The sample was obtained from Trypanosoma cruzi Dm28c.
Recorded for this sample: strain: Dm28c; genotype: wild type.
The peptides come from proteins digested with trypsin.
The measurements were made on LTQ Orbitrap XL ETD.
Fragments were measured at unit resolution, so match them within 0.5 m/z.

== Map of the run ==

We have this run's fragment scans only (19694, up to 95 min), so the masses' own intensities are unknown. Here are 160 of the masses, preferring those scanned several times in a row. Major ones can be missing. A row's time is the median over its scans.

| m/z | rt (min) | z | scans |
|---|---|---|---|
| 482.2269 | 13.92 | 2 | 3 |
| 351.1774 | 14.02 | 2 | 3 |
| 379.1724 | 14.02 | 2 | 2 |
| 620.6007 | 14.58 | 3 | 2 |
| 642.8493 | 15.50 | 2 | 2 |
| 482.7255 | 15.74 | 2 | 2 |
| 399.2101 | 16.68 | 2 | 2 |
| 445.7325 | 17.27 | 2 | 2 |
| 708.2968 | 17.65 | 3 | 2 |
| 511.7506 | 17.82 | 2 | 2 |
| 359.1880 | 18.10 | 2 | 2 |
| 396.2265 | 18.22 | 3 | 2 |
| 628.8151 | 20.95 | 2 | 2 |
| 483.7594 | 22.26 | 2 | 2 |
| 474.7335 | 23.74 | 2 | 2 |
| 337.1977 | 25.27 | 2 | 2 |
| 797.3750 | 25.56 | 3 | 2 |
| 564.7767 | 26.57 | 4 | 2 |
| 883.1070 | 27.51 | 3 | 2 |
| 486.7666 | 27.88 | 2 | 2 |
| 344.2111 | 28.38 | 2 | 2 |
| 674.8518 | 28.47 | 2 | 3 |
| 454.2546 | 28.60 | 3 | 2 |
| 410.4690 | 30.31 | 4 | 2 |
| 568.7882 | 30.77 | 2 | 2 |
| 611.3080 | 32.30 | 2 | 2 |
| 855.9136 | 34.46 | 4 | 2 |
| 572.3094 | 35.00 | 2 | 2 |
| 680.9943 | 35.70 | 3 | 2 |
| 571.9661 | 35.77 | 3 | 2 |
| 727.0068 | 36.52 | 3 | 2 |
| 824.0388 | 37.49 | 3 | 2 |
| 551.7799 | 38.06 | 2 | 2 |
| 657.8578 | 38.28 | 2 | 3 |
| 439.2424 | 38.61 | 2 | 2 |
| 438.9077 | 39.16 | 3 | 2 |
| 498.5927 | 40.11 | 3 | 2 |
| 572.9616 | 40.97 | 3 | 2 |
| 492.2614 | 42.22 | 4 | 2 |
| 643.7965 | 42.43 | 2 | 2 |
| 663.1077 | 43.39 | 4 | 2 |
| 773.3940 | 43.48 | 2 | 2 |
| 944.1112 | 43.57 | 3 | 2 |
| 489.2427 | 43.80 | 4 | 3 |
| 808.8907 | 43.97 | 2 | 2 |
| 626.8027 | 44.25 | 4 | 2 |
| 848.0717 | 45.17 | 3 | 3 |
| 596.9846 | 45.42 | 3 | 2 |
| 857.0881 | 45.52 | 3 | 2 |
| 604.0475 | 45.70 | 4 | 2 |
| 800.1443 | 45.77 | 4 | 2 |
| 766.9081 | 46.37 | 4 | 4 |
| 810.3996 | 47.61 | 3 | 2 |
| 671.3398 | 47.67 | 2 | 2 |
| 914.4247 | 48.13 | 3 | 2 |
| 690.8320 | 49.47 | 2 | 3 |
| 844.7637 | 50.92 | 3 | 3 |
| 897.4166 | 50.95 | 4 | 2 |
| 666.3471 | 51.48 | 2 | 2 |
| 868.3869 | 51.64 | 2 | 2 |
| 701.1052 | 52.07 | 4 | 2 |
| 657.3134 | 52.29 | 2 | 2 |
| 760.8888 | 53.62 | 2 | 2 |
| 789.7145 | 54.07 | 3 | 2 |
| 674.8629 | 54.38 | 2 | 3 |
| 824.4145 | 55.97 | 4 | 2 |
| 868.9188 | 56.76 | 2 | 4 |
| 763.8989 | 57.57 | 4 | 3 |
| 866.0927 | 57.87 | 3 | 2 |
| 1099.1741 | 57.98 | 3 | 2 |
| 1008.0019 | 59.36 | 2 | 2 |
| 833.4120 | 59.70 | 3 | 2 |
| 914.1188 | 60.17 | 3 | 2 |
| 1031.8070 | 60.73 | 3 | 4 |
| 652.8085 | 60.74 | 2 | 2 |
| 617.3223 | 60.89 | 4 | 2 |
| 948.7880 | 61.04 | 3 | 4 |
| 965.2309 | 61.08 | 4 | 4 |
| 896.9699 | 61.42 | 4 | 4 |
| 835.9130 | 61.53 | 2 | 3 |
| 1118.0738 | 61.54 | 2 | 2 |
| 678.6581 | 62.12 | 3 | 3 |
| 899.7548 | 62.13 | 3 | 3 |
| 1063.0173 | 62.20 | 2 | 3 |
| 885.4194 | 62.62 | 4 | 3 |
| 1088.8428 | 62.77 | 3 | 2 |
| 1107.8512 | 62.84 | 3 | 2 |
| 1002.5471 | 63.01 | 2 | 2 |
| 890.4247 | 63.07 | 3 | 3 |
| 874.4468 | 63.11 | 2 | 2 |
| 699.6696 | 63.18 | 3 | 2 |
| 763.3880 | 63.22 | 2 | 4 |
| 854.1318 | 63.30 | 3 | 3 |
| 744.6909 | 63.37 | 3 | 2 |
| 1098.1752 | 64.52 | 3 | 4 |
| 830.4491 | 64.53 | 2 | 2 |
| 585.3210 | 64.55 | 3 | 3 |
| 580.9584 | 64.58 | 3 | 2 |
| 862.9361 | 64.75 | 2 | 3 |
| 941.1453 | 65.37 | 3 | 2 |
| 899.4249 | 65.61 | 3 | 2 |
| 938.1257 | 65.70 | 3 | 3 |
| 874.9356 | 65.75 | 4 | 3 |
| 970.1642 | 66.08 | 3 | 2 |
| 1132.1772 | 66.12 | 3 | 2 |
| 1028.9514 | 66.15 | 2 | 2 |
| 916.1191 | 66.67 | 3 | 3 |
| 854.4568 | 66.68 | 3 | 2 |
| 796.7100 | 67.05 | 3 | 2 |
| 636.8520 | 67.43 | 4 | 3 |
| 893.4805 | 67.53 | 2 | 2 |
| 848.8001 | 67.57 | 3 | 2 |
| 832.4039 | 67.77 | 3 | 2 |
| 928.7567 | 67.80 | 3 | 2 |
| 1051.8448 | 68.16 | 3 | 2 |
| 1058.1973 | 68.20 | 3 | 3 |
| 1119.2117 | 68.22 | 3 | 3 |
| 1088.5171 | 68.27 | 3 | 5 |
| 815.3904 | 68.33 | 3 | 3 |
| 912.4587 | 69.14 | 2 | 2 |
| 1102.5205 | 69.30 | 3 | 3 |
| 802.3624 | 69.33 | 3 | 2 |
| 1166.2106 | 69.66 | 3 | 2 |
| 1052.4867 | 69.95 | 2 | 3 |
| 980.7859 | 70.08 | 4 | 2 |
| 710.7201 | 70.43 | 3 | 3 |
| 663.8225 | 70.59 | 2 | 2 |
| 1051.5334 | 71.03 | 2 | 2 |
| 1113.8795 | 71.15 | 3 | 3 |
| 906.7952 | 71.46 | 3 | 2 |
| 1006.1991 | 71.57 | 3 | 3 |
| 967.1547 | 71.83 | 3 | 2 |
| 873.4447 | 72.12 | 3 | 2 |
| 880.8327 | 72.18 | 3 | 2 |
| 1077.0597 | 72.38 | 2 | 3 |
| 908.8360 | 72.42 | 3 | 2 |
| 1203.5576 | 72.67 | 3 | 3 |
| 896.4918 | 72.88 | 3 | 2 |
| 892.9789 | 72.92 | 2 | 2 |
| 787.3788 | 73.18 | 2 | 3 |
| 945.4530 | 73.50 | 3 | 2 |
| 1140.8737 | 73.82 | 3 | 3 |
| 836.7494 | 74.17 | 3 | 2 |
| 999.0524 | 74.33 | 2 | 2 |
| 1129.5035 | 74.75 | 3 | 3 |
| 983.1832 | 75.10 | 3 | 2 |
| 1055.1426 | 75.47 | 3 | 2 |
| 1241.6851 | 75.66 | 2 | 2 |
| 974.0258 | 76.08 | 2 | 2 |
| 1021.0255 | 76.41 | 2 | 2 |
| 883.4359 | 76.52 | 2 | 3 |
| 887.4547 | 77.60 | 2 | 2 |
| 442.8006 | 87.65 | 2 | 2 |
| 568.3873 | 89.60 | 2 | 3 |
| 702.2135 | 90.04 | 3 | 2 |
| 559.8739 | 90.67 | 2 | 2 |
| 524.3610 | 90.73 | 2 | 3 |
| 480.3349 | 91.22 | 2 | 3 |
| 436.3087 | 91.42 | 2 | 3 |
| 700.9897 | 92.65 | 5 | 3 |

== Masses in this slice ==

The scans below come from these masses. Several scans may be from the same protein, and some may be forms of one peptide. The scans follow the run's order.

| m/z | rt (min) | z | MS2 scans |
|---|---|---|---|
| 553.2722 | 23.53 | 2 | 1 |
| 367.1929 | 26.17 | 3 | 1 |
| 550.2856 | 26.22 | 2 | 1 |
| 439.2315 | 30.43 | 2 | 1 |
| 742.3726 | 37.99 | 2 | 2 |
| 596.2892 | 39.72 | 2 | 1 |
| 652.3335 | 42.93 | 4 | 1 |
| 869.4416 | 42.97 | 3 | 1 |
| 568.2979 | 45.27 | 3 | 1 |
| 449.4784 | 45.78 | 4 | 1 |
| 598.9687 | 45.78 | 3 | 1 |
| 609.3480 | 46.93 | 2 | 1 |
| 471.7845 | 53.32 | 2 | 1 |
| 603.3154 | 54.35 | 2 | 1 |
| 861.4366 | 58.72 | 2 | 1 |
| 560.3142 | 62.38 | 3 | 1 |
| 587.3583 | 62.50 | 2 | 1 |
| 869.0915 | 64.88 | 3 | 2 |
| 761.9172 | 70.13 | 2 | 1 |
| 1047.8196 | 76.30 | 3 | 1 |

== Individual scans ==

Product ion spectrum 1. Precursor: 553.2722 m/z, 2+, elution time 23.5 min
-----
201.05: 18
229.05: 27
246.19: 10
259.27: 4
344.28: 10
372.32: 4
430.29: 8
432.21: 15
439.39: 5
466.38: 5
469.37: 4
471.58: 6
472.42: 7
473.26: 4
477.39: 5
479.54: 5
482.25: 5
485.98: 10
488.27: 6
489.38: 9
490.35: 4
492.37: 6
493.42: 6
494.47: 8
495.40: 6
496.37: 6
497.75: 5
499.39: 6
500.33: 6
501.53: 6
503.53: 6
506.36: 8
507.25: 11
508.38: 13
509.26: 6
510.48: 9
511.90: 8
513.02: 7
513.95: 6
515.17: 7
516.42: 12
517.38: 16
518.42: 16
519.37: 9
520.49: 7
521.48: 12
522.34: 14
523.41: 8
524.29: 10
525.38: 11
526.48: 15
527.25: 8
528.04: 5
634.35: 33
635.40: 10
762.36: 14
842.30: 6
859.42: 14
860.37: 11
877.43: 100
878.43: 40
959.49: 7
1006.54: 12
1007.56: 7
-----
Sequences that fit:
1. VEDQTTGEVK	0.99
Assignments: 877.43 y8, 878.43 y8 13C, 634.35 y6, 229.05 b2, 201.05 a2, 432.21 y4, 762.36 y7, 859.42 y8-H2O, 1006.54 y9, 344.28 b3, 635.40 y6 13C, 246.19 y2, 959.49 b9, 1007.56 y9 13C, 842.30 b8-H2O, 439.39 y8++

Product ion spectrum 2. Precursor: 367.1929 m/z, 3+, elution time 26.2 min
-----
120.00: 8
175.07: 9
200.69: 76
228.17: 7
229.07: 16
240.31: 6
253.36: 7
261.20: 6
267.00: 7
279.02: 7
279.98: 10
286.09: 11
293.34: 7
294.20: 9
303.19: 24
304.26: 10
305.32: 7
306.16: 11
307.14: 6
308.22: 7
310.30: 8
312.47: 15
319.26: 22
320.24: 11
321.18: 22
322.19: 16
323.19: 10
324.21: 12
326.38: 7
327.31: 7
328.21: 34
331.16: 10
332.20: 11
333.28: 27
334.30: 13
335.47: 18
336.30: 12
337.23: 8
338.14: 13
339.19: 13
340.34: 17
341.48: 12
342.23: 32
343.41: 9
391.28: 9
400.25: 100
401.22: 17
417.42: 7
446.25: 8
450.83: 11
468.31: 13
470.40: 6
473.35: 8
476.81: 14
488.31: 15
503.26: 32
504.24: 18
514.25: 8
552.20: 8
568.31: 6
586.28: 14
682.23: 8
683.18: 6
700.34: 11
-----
Sequences that fit:
1. FTHLSNPQR	0.95
Assignments: 400.25 y3, 200.69 y3++, 303.19 y2, 401.22 y3 13C, 476.81 y8++, 586.28 b5, 700.34 b6, 175.07 y1, 120.00 F immonium, 514.25 y4, 417.42 y7-H2O++, 568.31 b5-H2O

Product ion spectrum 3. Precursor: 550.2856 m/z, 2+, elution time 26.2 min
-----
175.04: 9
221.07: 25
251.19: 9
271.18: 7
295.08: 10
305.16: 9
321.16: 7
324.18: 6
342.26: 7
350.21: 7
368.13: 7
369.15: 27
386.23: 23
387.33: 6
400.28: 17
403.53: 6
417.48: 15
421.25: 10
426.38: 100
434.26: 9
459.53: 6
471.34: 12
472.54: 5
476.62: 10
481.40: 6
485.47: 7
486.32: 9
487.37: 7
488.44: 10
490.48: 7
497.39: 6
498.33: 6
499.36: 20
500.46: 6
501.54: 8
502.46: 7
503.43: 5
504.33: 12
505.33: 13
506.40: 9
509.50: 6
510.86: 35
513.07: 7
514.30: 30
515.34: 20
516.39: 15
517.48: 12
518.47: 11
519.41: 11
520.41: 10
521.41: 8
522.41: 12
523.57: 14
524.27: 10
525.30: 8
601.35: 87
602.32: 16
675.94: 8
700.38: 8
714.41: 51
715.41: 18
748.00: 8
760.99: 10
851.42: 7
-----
The same neutral mass as scan 2, at another charge and at about the same time. The peaks in common include that scan's b6, y1, y3 and y4.
Sequences that fit:
1. FTHLSNPQR	0.99
Assignments: 426.38 y7++, 601.35 y5, 714.41 y6, 514.30 y4, 221.07 a2, 386.23 b3, 499.36 b4, 715.41 y6 13C, 400.28 y3, 602.32 y5 13C, 471.34 a4, 175.04 y1, 700.38 b6, 851.42 y7, 368.13 b3-H2O, 481.40 b4-H2O, 500.46 b4 13C, 387.33 b3 13C

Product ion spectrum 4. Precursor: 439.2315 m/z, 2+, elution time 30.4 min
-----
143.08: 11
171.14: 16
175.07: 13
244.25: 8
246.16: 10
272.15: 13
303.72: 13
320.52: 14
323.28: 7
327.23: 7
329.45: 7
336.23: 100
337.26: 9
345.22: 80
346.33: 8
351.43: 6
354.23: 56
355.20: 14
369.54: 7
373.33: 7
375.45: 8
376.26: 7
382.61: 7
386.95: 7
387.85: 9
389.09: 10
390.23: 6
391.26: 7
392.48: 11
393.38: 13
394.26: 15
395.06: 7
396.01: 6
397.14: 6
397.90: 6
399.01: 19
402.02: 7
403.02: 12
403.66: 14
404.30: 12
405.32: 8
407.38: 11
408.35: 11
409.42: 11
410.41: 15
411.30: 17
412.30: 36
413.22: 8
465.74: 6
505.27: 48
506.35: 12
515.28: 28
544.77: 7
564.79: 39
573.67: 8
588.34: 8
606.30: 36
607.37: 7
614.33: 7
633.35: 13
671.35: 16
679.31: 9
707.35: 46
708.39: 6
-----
Sequences that fit:
1. GLTTC[Carbamidomethyl]VAR	0.99
Assignments: 345.22 y3, 354.23 y6++, 505.27 y4, 707.35 y6, 606.30 y5, 515.28 b5-H2O, 171.14 b2, 175.07 y1, 303.72 y5++, 272.15 b3, 506.35 y4 13C, 143.08 a2, 246.16 y2, 588.34 y5-H2O, 244.25 a3, 607.37 y5 13C, 614.33 b6-H2O, 373.33 b4, 327.23 y3-H2O, 708.39 y6 13C

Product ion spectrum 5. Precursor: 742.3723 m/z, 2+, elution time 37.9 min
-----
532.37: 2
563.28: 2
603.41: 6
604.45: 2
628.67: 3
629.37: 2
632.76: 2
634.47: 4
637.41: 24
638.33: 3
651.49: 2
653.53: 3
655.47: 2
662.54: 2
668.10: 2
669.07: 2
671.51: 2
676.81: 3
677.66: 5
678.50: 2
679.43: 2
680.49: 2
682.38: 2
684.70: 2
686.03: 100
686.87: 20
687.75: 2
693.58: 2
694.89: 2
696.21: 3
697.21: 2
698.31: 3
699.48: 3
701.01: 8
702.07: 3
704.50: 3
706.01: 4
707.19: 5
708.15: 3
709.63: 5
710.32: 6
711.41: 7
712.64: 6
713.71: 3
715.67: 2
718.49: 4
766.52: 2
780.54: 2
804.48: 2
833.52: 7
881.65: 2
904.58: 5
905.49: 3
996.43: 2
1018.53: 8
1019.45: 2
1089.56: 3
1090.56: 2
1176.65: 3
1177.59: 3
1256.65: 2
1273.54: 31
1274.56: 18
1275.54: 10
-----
Sequences that fit:
1. LPPSANADDAANSLK	0.99
Assignments: 686.03 y14++, 1273.54 y13, 637.41 y13++, 1274.56 y13 13C, 1018.53 y10, 833.52 y8, 603.41 y6, 904.58 y9, 718.49 y7, 634.47 b7-NH3, 905.49 y9 13C, 1089.56 y11, 1176.65 y12, 1019.45 y10 13C, 563.28 b6-NH3, 766.52 b8, 604.45 y6 13C, 651.49 b7, 532.37 y5, 1090.56 y11 13C

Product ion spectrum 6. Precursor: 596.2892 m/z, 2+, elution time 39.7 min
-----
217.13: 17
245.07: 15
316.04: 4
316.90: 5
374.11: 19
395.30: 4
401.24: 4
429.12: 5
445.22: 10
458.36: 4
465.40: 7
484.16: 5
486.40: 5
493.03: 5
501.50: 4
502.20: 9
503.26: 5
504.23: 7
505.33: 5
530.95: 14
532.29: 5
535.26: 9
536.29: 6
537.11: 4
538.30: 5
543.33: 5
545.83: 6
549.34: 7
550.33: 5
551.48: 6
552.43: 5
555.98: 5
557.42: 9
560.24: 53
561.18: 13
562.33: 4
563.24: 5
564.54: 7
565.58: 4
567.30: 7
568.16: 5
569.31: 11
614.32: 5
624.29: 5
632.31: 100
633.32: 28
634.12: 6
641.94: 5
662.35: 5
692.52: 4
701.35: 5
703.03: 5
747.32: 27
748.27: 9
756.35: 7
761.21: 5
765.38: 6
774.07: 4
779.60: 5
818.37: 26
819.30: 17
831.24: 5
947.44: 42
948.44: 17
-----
Sequences that fit:
1. MLEADPPYGAK	0.99
Assignments: 632.31 y6, 560.24 b5, 947.44 y9, 633.32 y6 13C, 747.32 y7, 818.37 y8, 374.11 b3, 217.13 a2, 948.44 y9 13C, 819.30 y8 13C, 245.07 b2, 530.95 y10++, 561.18 b5 13C, 445.22 b4, 748.27 y7 13C, 535.26 y5, 614.32 y6-H2O

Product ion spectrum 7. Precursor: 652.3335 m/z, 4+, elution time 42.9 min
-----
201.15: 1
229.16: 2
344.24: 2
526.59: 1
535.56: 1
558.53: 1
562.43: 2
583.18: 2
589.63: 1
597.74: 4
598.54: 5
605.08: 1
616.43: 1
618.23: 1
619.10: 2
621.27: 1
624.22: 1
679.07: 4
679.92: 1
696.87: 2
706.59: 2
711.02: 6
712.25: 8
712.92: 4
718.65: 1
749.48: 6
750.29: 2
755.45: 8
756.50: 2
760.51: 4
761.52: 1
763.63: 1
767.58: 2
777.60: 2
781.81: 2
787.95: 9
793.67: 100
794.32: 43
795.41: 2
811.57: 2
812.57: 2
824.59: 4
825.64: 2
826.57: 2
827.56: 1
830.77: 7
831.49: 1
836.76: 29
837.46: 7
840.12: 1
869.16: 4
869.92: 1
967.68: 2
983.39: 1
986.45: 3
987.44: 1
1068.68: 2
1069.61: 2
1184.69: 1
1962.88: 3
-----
Sequences that fit:
1. VEDQTTGEVKVPEAHC[Carbamidomethyl]AIPEAVVK	0.99
Assignments: 793.67 y22+++, 836.76 y23+++, 787.95 b22+++ or y22-NH3+++, 712.25 y20+++, 755.45 y7, 711.02 y13++, 679.07 y19+++, 597.74 y11++, 760.51 y14++, 824.59 y15++, 986.45 y9, 229.16 b2, 826.57 y8, 583.18 y16+++, 756.50 y7 13C, 987.44 y9 13C, 827.56 y8 13C

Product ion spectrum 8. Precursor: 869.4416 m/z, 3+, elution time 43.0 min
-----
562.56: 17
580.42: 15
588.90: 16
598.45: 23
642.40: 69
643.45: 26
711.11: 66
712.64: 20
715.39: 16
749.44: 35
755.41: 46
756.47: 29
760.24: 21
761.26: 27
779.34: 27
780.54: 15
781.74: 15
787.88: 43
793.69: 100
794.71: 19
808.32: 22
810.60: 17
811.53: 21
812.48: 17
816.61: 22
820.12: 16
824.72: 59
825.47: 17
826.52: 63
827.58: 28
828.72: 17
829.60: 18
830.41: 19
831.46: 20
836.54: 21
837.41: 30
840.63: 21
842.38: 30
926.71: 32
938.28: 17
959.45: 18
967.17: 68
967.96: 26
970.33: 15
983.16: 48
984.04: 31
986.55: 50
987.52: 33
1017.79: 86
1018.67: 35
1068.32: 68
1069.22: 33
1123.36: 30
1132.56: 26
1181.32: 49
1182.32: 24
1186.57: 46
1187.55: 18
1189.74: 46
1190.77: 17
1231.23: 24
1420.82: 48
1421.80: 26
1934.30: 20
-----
Same neutral mass as scan 7, in a different charge state and at about the same time. The peaks in common include that scan's y8, y9, y13++, y14++, y15++, y20+++, y22+++ and y23+++.
Sequences that fit:
1. VEDQTTGEVKVPEAHC[Carbamidomethyl]AIPEAVVK	0.99
Assignments: 793.69 y22+++, 1017.79 y19++, 642.40 y6, 1068.32 y20++, 967.17 y18++, 711.11 y13++, 826.52 y8, 824.72 y15++, 986.55 y9, 1181.32 b22++, 983.16 b18++, 1420.82 y13, 755.41 y7, 1186.57 b11, 1189.74 y22++, 787.88 b22+++, 987.52 y9 13C, 926.71 b17++, 842.38 b8-H2O, 756.47 y7 13C, 827.58 y8 13C, 1132.56 y21++, 643.45 y6 13C, 1421.80 y13 13C, 760.24 y14++, 836.54 y23+++, 712.64 y20+++, 959.45 b9, 1187.55 b11 13C, 562.56 y10++

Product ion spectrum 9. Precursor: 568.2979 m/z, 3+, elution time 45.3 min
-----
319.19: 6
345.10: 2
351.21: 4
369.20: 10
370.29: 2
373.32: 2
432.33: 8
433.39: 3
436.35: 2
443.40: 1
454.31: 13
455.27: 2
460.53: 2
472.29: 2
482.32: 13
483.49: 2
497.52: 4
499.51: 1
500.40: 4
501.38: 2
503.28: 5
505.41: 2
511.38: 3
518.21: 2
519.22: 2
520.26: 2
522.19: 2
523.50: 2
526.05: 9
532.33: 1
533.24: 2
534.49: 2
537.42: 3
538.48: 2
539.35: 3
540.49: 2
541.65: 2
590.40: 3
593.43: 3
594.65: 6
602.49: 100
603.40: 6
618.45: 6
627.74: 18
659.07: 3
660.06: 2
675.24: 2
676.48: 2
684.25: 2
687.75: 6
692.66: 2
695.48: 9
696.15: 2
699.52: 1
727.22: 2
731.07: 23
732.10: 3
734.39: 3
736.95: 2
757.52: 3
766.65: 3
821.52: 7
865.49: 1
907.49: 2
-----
Sequences that fit:
1. ELSGLPLKDC[Carbamidomethyl]SAIGSR	0.99
Assignments: 602.49 y11++, 731.07 y14++, 627.74 b12-H2O++ or b12-NH3++, 482.32 b5-H2O, 369.20 b4-H2O, 432.33 y4, 821.52 b8-NH3, 319.19 y3, 503.28 y5, 497.52 y9++, 500.40 b5, 590.40 y6, 659.07 y12++, 483.49 b5-H2O 13C, 501.38 b5 13C, 370.29 b4-H2O 13C

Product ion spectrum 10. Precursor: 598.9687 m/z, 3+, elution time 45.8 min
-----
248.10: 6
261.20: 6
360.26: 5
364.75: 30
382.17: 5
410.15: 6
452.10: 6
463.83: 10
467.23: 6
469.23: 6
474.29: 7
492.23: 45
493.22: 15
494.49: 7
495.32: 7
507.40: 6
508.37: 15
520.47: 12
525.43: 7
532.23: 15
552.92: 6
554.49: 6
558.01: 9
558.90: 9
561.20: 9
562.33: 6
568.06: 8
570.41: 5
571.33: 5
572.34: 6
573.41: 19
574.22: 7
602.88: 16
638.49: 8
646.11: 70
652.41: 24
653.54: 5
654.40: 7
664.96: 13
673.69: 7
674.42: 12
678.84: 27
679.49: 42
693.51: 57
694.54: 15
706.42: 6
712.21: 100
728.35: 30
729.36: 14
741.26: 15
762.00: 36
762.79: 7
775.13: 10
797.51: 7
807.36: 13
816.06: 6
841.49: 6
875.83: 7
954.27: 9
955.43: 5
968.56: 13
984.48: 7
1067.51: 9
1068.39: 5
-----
Sequences that fit:
1. SNAHGPNEFLHVPFTK	0.99
Assignments: 693.51 y12++, 492.23 y4, 762.00 y13++, 728.35 y6, 364.75 y6++, 652.41 b12++, 573.41 y5-H2O, 602.88 b11++, 532.23 y14+++, 493.22 y4 13C, 508.37 y13+++, 729.36 y6 13C, 664.96 y11++, 807.36 b8, 1067.51 b10, 954.27 b9, 474.29 y4-H2O, 797.51 y14++, 574.22 y5-H2O 13C, 841.49 y7, 248.10 y2, 410.15 b4, 467.23 b5, 955.43 b9 13C, 1068.39 b10 13C

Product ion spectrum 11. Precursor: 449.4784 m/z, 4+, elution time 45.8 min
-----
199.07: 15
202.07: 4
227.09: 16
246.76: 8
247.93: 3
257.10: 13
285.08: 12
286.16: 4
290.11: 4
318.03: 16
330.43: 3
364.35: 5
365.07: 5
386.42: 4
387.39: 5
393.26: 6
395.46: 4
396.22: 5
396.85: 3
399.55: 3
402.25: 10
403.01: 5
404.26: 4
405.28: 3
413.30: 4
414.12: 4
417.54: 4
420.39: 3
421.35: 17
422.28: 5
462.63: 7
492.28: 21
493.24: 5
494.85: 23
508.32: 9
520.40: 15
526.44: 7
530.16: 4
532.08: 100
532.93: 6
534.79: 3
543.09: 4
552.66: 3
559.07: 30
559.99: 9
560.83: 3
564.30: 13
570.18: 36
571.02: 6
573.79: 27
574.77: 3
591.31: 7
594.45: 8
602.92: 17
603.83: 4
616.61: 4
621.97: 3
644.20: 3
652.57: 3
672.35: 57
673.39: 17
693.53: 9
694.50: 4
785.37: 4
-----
The same neutral mass as scan 10, in a different charge state and at about the same time. Shared peaks include that scan's b11++, y4, y12++, y13+++ and y14+++.
Sequences that fit:
1. SNAHGPNEFLHVPFTK	0.99
Assignments: 532.08 y14+++, 570.18 y15+++, 559.07 y9++, 494.85 y8++, 492.28 y4, 602.92 b11++, 421.35 y7++, 564.30 b6, 402.25 b11+++, 508.32 y13+++, 693.53 y12++, 591.31 y5, 493.24 y4 13C, 202.07 b2

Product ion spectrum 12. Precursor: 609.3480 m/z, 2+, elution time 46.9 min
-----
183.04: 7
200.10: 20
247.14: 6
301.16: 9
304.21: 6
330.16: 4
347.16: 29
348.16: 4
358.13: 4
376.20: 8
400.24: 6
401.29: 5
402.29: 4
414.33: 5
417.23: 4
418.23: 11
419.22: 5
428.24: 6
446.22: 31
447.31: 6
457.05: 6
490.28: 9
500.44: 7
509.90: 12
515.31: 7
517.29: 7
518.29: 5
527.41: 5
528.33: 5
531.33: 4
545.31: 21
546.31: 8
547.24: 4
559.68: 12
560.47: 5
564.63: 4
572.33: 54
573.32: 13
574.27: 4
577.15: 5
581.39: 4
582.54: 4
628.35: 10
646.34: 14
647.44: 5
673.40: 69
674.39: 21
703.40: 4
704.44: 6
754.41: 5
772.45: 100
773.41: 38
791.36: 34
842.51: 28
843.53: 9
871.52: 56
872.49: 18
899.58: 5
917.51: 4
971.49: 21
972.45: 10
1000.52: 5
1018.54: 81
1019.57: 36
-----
Sequences that fit:
1. AQFVVTGTLGPK	0.99
Assignments: 772.45 y8, 1018.54 y10, 673.40 y7, 871.52 y9, 572.33 y6, 773.41 y8 13C, 1019.57 y10 13C, 446.22 b4, 347.16 b3, 545.31 b5, 674.39 y7 13C, 200.10 b2, 872.49 y9 13C, 646.34 b6, 573.32 y6 13C, 509.90 y10++, 418.23 a4, 628.35 b6-H2O, 301.16 y3, 546.31 b5 13C, 517.29 a5, 183.04 b2-NH3, 515.31 y5, 447.31 b4 13C, 428.24 b4-H2O, 414.33 y4, 647.44 b6 13C, 528.33 b5-NH3, 754.41 y8-H2O, 1000.52 y10-H2O, 527.41 b5-H2O, 899.58 b9-H2O, 330.16 b3-NH3, 917.51 b9, 703.40 b7

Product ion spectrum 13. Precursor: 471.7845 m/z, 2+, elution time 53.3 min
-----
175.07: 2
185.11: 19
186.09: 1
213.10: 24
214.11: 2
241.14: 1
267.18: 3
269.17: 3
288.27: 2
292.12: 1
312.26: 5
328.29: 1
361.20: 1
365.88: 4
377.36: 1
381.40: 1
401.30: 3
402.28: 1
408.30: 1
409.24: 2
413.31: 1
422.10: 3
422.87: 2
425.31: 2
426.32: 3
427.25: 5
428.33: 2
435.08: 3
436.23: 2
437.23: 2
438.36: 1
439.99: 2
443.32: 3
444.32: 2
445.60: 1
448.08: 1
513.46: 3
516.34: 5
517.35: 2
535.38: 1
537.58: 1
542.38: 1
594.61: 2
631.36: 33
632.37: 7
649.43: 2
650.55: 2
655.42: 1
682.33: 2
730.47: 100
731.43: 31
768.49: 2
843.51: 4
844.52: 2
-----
Sequences that fit:
1. VLVDDLIR	0.99
Assignments: 730.47 y6, 631.36 y5, 731.43 y6 13C, 213.10 b2, 185.11 a2, 632.37 y5 13C, 312.26 b3, 516.34 y4, 427.25 b4, 843.51 y7, 365.88 y6++, 401.30 y3, 517.35 y4 13C, 844.52 y7 13C, 409.24 b4-H2O, 768.49 b7, 428.33 b4 13C

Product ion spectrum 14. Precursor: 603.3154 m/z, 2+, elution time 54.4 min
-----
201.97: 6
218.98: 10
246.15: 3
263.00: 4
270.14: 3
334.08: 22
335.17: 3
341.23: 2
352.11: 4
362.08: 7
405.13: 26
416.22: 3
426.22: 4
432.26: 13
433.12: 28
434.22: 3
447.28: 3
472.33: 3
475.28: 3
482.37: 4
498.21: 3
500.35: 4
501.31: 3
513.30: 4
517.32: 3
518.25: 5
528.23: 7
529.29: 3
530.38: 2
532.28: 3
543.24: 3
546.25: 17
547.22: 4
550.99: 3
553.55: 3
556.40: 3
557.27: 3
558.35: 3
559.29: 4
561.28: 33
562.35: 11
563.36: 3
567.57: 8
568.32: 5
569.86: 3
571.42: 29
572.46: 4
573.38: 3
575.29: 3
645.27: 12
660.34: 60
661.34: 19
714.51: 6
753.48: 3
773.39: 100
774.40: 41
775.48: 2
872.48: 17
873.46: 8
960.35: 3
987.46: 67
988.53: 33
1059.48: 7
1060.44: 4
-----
Sequences that fit:
1. AM[Oxidation]DVIVEWVK	0.99
Assignments: 773.39 y6, 987.46 y8, 660.34 y5, 988.53 y8 13C, 561.28 y4, 433.12 b4, 405.13 a4, 334.08 b3, 661.34 y5 13C, 546.25 b5, 872.48 y7, 432.26 y3, 645.27 b6, 562.35 y4 13C, 218.98 b2, 567.57 y9++, 873.46 y7 13C, 528.23 b5-H2O, 1059.48 b9, 518.25 a5, 1060.44 b9 13C, 547.22 b5 13C, 543.24 y4-H2O, 434.22 b4 13C, 246.15 y2, 960.35 b8, 529.29 b5-H2O 13C

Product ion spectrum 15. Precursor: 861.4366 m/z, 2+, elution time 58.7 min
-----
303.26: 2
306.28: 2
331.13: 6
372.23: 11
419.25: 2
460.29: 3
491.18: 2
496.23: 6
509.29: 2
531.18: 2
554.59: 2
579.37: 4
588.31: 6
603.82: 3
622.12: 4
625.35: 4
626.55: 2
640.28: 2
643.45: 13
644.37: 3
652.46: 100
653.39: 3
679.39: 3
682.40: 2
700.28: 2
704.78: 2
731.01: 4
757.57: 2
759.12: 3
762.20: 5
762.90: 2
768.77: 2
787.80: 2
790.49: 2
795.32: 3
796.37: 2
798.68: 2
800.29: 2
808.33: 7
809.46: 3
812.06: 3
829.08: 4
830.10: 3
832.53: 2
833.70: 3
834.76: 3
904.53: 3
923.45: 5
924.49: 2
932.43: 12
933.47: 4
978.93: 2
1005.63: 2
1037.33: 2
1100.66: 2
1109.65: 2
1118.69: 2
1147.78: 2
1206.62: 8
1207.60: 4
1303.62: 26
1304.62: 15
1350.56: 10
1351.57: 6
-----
Sequences that fit:
1. [Gln->pyro-Glu]-QPPLPPWDEGLHPQK	0.99
Assignments: 652.46 y11++, 1303.62 y11, 1304.62 y11 13C, 643.45 y11-H2O++, 372.23 y3, 1350.56 b12, 1206.62 y10, 808.33 y7, 1351.57 b12 13C, 923.45 y8, 1207.60 y10 13C, 809.46 y7 13C, 603.82 y10++, 679.39 y6, 419.25 b4, 491.18 y4-H2O, 306.28 b3, 1109.65 y9, 509.29 y4, 1100.66 b10, 924.49 y8 13C

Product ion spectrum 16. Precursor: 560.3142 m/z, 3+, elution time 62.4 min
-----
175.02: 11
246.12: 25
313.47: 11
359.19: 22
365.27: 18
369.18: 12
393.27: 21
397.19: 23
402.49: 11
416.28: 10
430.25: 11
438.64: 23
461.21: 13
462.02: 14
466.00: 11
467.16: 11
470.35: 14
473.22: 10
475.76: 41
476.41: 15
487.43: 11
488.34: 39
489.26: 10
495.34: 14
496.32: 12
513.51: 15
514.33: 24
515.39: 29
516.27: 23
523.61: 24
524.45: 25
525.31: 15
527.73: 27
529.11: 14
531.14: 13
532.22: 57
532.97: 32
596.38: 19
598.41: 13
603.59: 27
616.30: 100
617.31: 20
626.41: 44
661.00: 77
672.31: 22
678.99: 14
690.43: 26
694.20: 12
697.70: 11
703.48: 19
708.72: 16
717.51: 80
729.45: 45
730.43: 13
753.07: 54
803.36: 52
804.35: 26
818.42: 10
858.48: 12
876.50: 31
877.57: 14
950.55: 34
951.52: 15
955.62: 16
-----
Sequences that fit:
1. RVSPYSIFLQELAR	0.99
Assignments: 616.30 y5, 717.51 b12++, 661.00 b11++, 532.22 b9++, 753.07 b13++, 803.36 b7, 729.45 y6, 475.76 b8++, 488.34 y4, 950.55 b8, 876.50 y7, 690.43 b6, 804.35 b7 13C, 246.12 y2, 359.19 y3, 672.31 b6-H2O, 617.31 y5 13C, 596.38 b10++, 951.52 b8 13C, 877.57 y7 13C, 495.34 y8++, 730.43 y6 13C, 175.02 y1, 402.49 b7++, 489.26 y4 13C

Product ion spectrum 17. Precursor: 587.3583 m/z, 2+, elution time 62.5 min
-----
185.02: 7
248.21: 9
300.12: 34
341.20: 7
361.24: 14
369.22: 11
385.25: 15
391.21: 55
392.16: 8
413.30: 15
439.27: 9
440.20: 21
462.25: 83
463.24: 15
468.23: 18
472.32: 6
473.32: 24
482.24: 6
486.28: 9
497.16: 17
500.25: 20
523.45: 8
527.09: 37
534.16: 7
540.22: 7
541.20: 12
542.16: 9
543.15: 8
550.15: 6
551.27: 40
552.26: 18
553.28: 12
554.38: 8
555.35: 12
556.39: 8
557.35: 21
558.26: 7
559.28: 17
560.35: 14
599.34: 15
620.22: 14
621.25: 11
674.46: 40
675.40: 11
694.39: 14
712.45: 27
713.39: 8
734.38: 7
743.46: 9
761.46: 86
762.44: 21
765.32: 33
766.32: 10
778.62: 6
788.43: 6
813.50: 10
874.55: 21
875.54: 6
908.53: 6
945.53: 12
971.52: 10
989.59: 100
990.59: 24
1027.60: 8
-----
Sequences that fit:
1. AIDLSVLTLTK	0.99
Assignments: 989.59 y9, 761.46 y7, 462.25 y4, 674.46 y6, 300.12 b3, 712.45 b7, 990.59 y9 13C, 557.35 y5-H2O, 762.44 y7 13C, 874.55 y8, 500.25 b5, 413.30 b4, 463.24 y4 13C, 599.34 b6, 385.25 a4, 361.24 y3, 694.39 b7-H2O, 675.40 y6 13C, 813.50 b8, 248.21 y2, 743.46 y7-H2O, 713.39 b7 13C, 1027.60 b10, 185.02 b2, 908.53 b9-H2O, 482.24 b5-H2O, 472.32 a5, 875.54 y8 13C

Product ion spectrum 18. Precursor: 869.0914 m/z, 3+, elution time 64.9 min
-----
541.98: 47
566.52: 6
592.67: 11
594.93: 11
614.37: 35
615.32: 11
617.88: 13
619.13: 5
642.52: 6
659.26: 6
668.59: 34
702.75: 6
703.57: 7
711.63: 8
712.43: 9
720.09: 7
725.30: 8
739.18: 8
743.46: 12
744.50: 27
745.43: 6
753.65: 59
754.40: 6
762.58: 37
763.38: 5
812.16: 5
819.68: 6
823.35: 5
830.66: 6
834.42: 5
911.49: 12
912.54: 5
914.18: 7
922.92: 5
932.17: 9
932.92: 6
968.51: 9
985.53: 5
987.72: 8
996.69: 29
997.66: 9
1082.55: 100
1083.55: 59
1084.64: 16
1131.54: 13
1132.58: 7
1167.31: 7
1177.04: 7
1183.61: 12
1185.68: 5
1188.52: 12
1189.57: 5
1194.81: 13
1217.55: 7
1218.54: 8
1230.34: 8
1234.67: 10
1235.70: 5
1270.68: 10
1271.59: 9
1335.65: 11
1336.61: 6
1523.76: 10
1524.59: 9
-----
Sequences that fit:
1. VHFEPDSVGYGFSTPELEPWLAK	0.99
Assignments: 1082.55 y9, 1083.55 y9 13C, 753.65 b14-H2O++, 541.98 y9++, 762.58 b14++, 614.37 y5, 668.59 b12++, 996.69 b18++, 1131.54 b10, 1194.81 b21++, 743.46 y6, 911.49 b8, 1188.52 b11, 1183.61 y10, 615.32 y5 13C, 1335.65 b12, 594.93 b11++, 1523.76 b14, 1270.68 y11, 968.51 b9, 1524.59 b14 13C, 932.17 b17++ or y17-H2O++, 1271.59 y11 13C, 725.30 b6, 987.72 b18-H2O++, 1230.34 b22++, 1132.58 b10 13C, 1336.61 b12 13C, 819.68 y14++, 566.52 b10++, 912.54 b8 13C, 1189.57 b11 13C, 922.92 b17-H2O++, 985.53 y8

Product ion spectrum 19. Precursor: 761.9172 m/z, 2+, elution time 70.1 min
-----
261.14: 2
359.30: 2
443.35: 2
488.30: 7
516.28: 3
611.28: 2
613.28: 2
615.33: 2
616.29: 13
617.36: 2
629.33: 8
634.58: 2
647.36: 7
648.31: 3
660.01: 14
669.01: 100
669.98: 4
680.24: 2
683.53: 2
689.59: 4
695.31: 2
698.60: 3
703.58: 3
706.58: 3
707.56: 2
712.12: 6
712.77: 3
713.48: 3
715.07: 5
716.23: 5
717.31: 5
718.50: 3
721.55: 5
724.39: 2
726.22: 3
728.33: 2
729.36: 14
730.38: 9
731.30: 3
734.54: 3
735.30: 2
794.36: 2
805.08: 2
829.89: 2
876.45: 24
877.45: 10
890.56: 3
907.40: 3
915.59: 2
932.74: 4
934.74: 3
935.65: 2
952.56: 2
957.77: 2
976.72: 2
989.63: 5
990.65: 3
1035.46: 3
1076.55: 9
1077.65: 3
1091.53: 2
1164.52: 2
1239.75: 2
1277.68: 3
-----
Compared with scan 16, the neutral mass is about 156.10 Da lighter. The peaks in common include scan 16's y3, y4, y5, y6 and y7. Moved by the same mass: that scan's b7 to 647.36 (b6 here), b8 to 794.36 (b7 here).
Sequences that fit:
1. VSPYSIFLQELAR	0.99
Assignments: 669.01 y11++, 876.45 y7, 729.36 y6, 660.01 y11-H2O++, 616.29 y5, 877.45 y7 13C, 1076.55 y9, 629.33 b6-H2O, 488.30 y4, 647.36 b6, 989.63 y8, 1077.65 y9 13C, 1035.46 b9, 907.40 b8, 516.28 b5-H2O, 648.31 b6 13C, 990.65 y8 13C, 1277.68 b11, 359.30 y3, 617.36 y5 13C, 794.36 b7, 1164.52 b10

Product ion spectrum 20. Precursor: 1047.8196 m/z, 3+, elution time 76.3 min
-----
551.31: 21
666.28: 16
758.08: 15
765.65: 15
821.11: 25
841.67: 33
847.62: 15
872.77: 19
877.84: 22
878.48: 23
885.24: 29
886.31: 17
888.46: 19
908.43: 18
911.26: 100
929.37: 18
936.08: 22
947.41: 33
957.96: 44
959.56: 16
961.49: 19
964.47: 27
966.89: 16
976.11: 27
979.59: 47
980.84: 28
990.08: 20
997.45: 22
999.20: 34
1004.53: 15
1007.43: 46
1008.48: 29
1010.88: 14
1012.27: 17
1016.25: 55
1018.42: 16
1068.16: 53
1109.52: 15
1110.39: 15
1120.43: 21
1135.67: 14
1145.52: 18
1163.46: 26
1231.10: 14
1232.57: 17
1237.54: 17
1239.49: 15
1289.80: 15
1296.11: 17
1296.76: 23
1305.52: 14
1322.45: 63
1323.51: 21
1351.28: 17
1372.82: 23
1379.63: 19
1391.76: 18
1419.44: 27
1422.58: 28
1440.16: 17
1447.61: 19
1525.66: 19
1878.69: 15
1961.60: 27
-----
Sequences that fit:
1. DVGEEYQSVSDLPQESSQLATDVLDMGTK	0.90
Assignments: 1322.45 b12, 1068.16 y20++, 979.59 y9, 1007.43 b9, 957.96 y18-H2O++, 1008.48 b9 13C, 1419.44 b13, 1163.46 y11, 821.11 b7, 878.48 y8, 551.31 y5, 1323.51 b12 13C, 990.08 b18++, 1447.61 b27++ or y14-H2O, 1145.52 y11-H2O, 908.43 b8, 1296.11 b24++, 966.89 y18++, 1239.49 b23++, 1305.52 b12-NH3

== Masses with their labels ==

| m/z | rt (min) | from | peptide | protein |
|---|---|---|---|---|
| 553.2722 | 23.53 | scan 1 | VEDQTTGEVK | Peptidase M20/M25/M40 (V5BHA2) |
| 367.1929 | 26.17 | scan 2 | FTHLSNPQR | Kinetoplast-associated protein 3 (A0A2V2WCT0) |
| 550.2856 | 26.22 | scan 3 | FTHLSNPQR | Kinetoplast-associated protein 3 (A0A2V2WCT0) |
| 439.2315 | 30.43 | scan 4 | GLTTC[Carbamidomethyl]VAR | Peptidase M20/M25/M40 (V5BHA2) |
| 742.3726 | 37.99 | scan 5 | LPPSANADDAANSLK | Peptidase M20/M25/M40 (V5BHA2) |
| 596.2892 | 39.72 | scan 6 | MLEADPPYGAK | Peptidase M20/M25/M40 (V5BHA2) |
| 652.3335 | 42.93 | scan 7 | VEDQTTGEVKVPEAHC[Carbamidomethyl]AIPEAVVK | Peptidase M20/M25/M40 (V5BHA2) |
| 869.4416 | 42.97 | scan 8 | VEDQTTGEVKVPEAHC[Carbamidomethyl]AIPEAVVK | Peptidase M20/M25/M40 (V5BHA2) |
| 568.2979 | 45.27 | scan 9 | ELSGLPLKDC[Carbamidomethyl]SAIGSR | Kinetoplast-associated protein 3 (A0A2V2WCT0) |
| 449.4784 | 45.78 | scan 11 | SNAHGPNEFLHVPFTK | Peptidase M20/M25/M40 (V5BHA2) |
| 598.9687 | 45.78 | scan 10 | SNAHGPNEFLHVPFTK | Peptidase M20/M25/M40 (V5BHA2) |
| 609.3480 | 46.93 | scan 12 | AQFVVTGTLGPK | Peptidase M20/M25/M40 (V5BHA2) |
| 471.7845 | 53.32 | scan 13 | VLVDDLIR | Radial spoke protein 3 (V5D5G2) |
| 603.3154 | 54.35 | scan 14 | AM[Oxidation]DVIVEWVK | Peptidase M20/M25/M40 (V5BHA2) |
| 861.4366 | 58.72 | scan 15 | [Gln->pyro-Glu]-QPPLPPWDEGLHPQK | Peptidase M20/M25/M40 (V5BHA2) |
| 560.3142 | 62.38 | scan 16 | RVSPYSIFLQELAR | Kinetoplast-associated protein 3 (A0A2V2WCT0) |
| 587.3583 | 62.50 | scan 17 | AIDLSVLTLTK | Uncharacterized protein (V5BSD6) |
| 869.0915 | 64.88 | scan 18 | VHFEPDSVGYGFSTPELEPWLAK | Peptidase M20/M25/M40 (V5BHA2) |
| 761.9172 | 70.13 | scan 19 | VSPYSIFLQELAR | Kinetoplast-associated protein 3 (A0A2V2WCT0) |
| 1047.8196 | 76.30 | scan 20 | DVGEEYQSVSDLPQESSQLATDVLDMGTK | Uncharacterized protein (V5BSD6) |

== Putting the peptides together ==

- Scans 1, 4, 5, 6, 7, 8, 10, 11, 12, 14, 15 and 18: 10 peptides of Peptidase M20/M25/M40 (TCDM_06069, V5BHA2). These scans cover residues 50-59, 103-117, 248-271, 340-354, 356-389 and 425-460 of its 478 residues.
- Scans 2, 3, 9, 16 and 19: 4 peptides of Kinetoplast-associated protein 3 (C3747_120g117, A0A2V2WCT0). These scans cover residues 10-23, 26-41 and 80-88 of its 207 residues.
- Scans 17 and 20: 2 peptides of Uncharacterized protein (TCDM_02089, V5BSD6). These scans cover residues 68-96 and 196-206 of its 399 residues.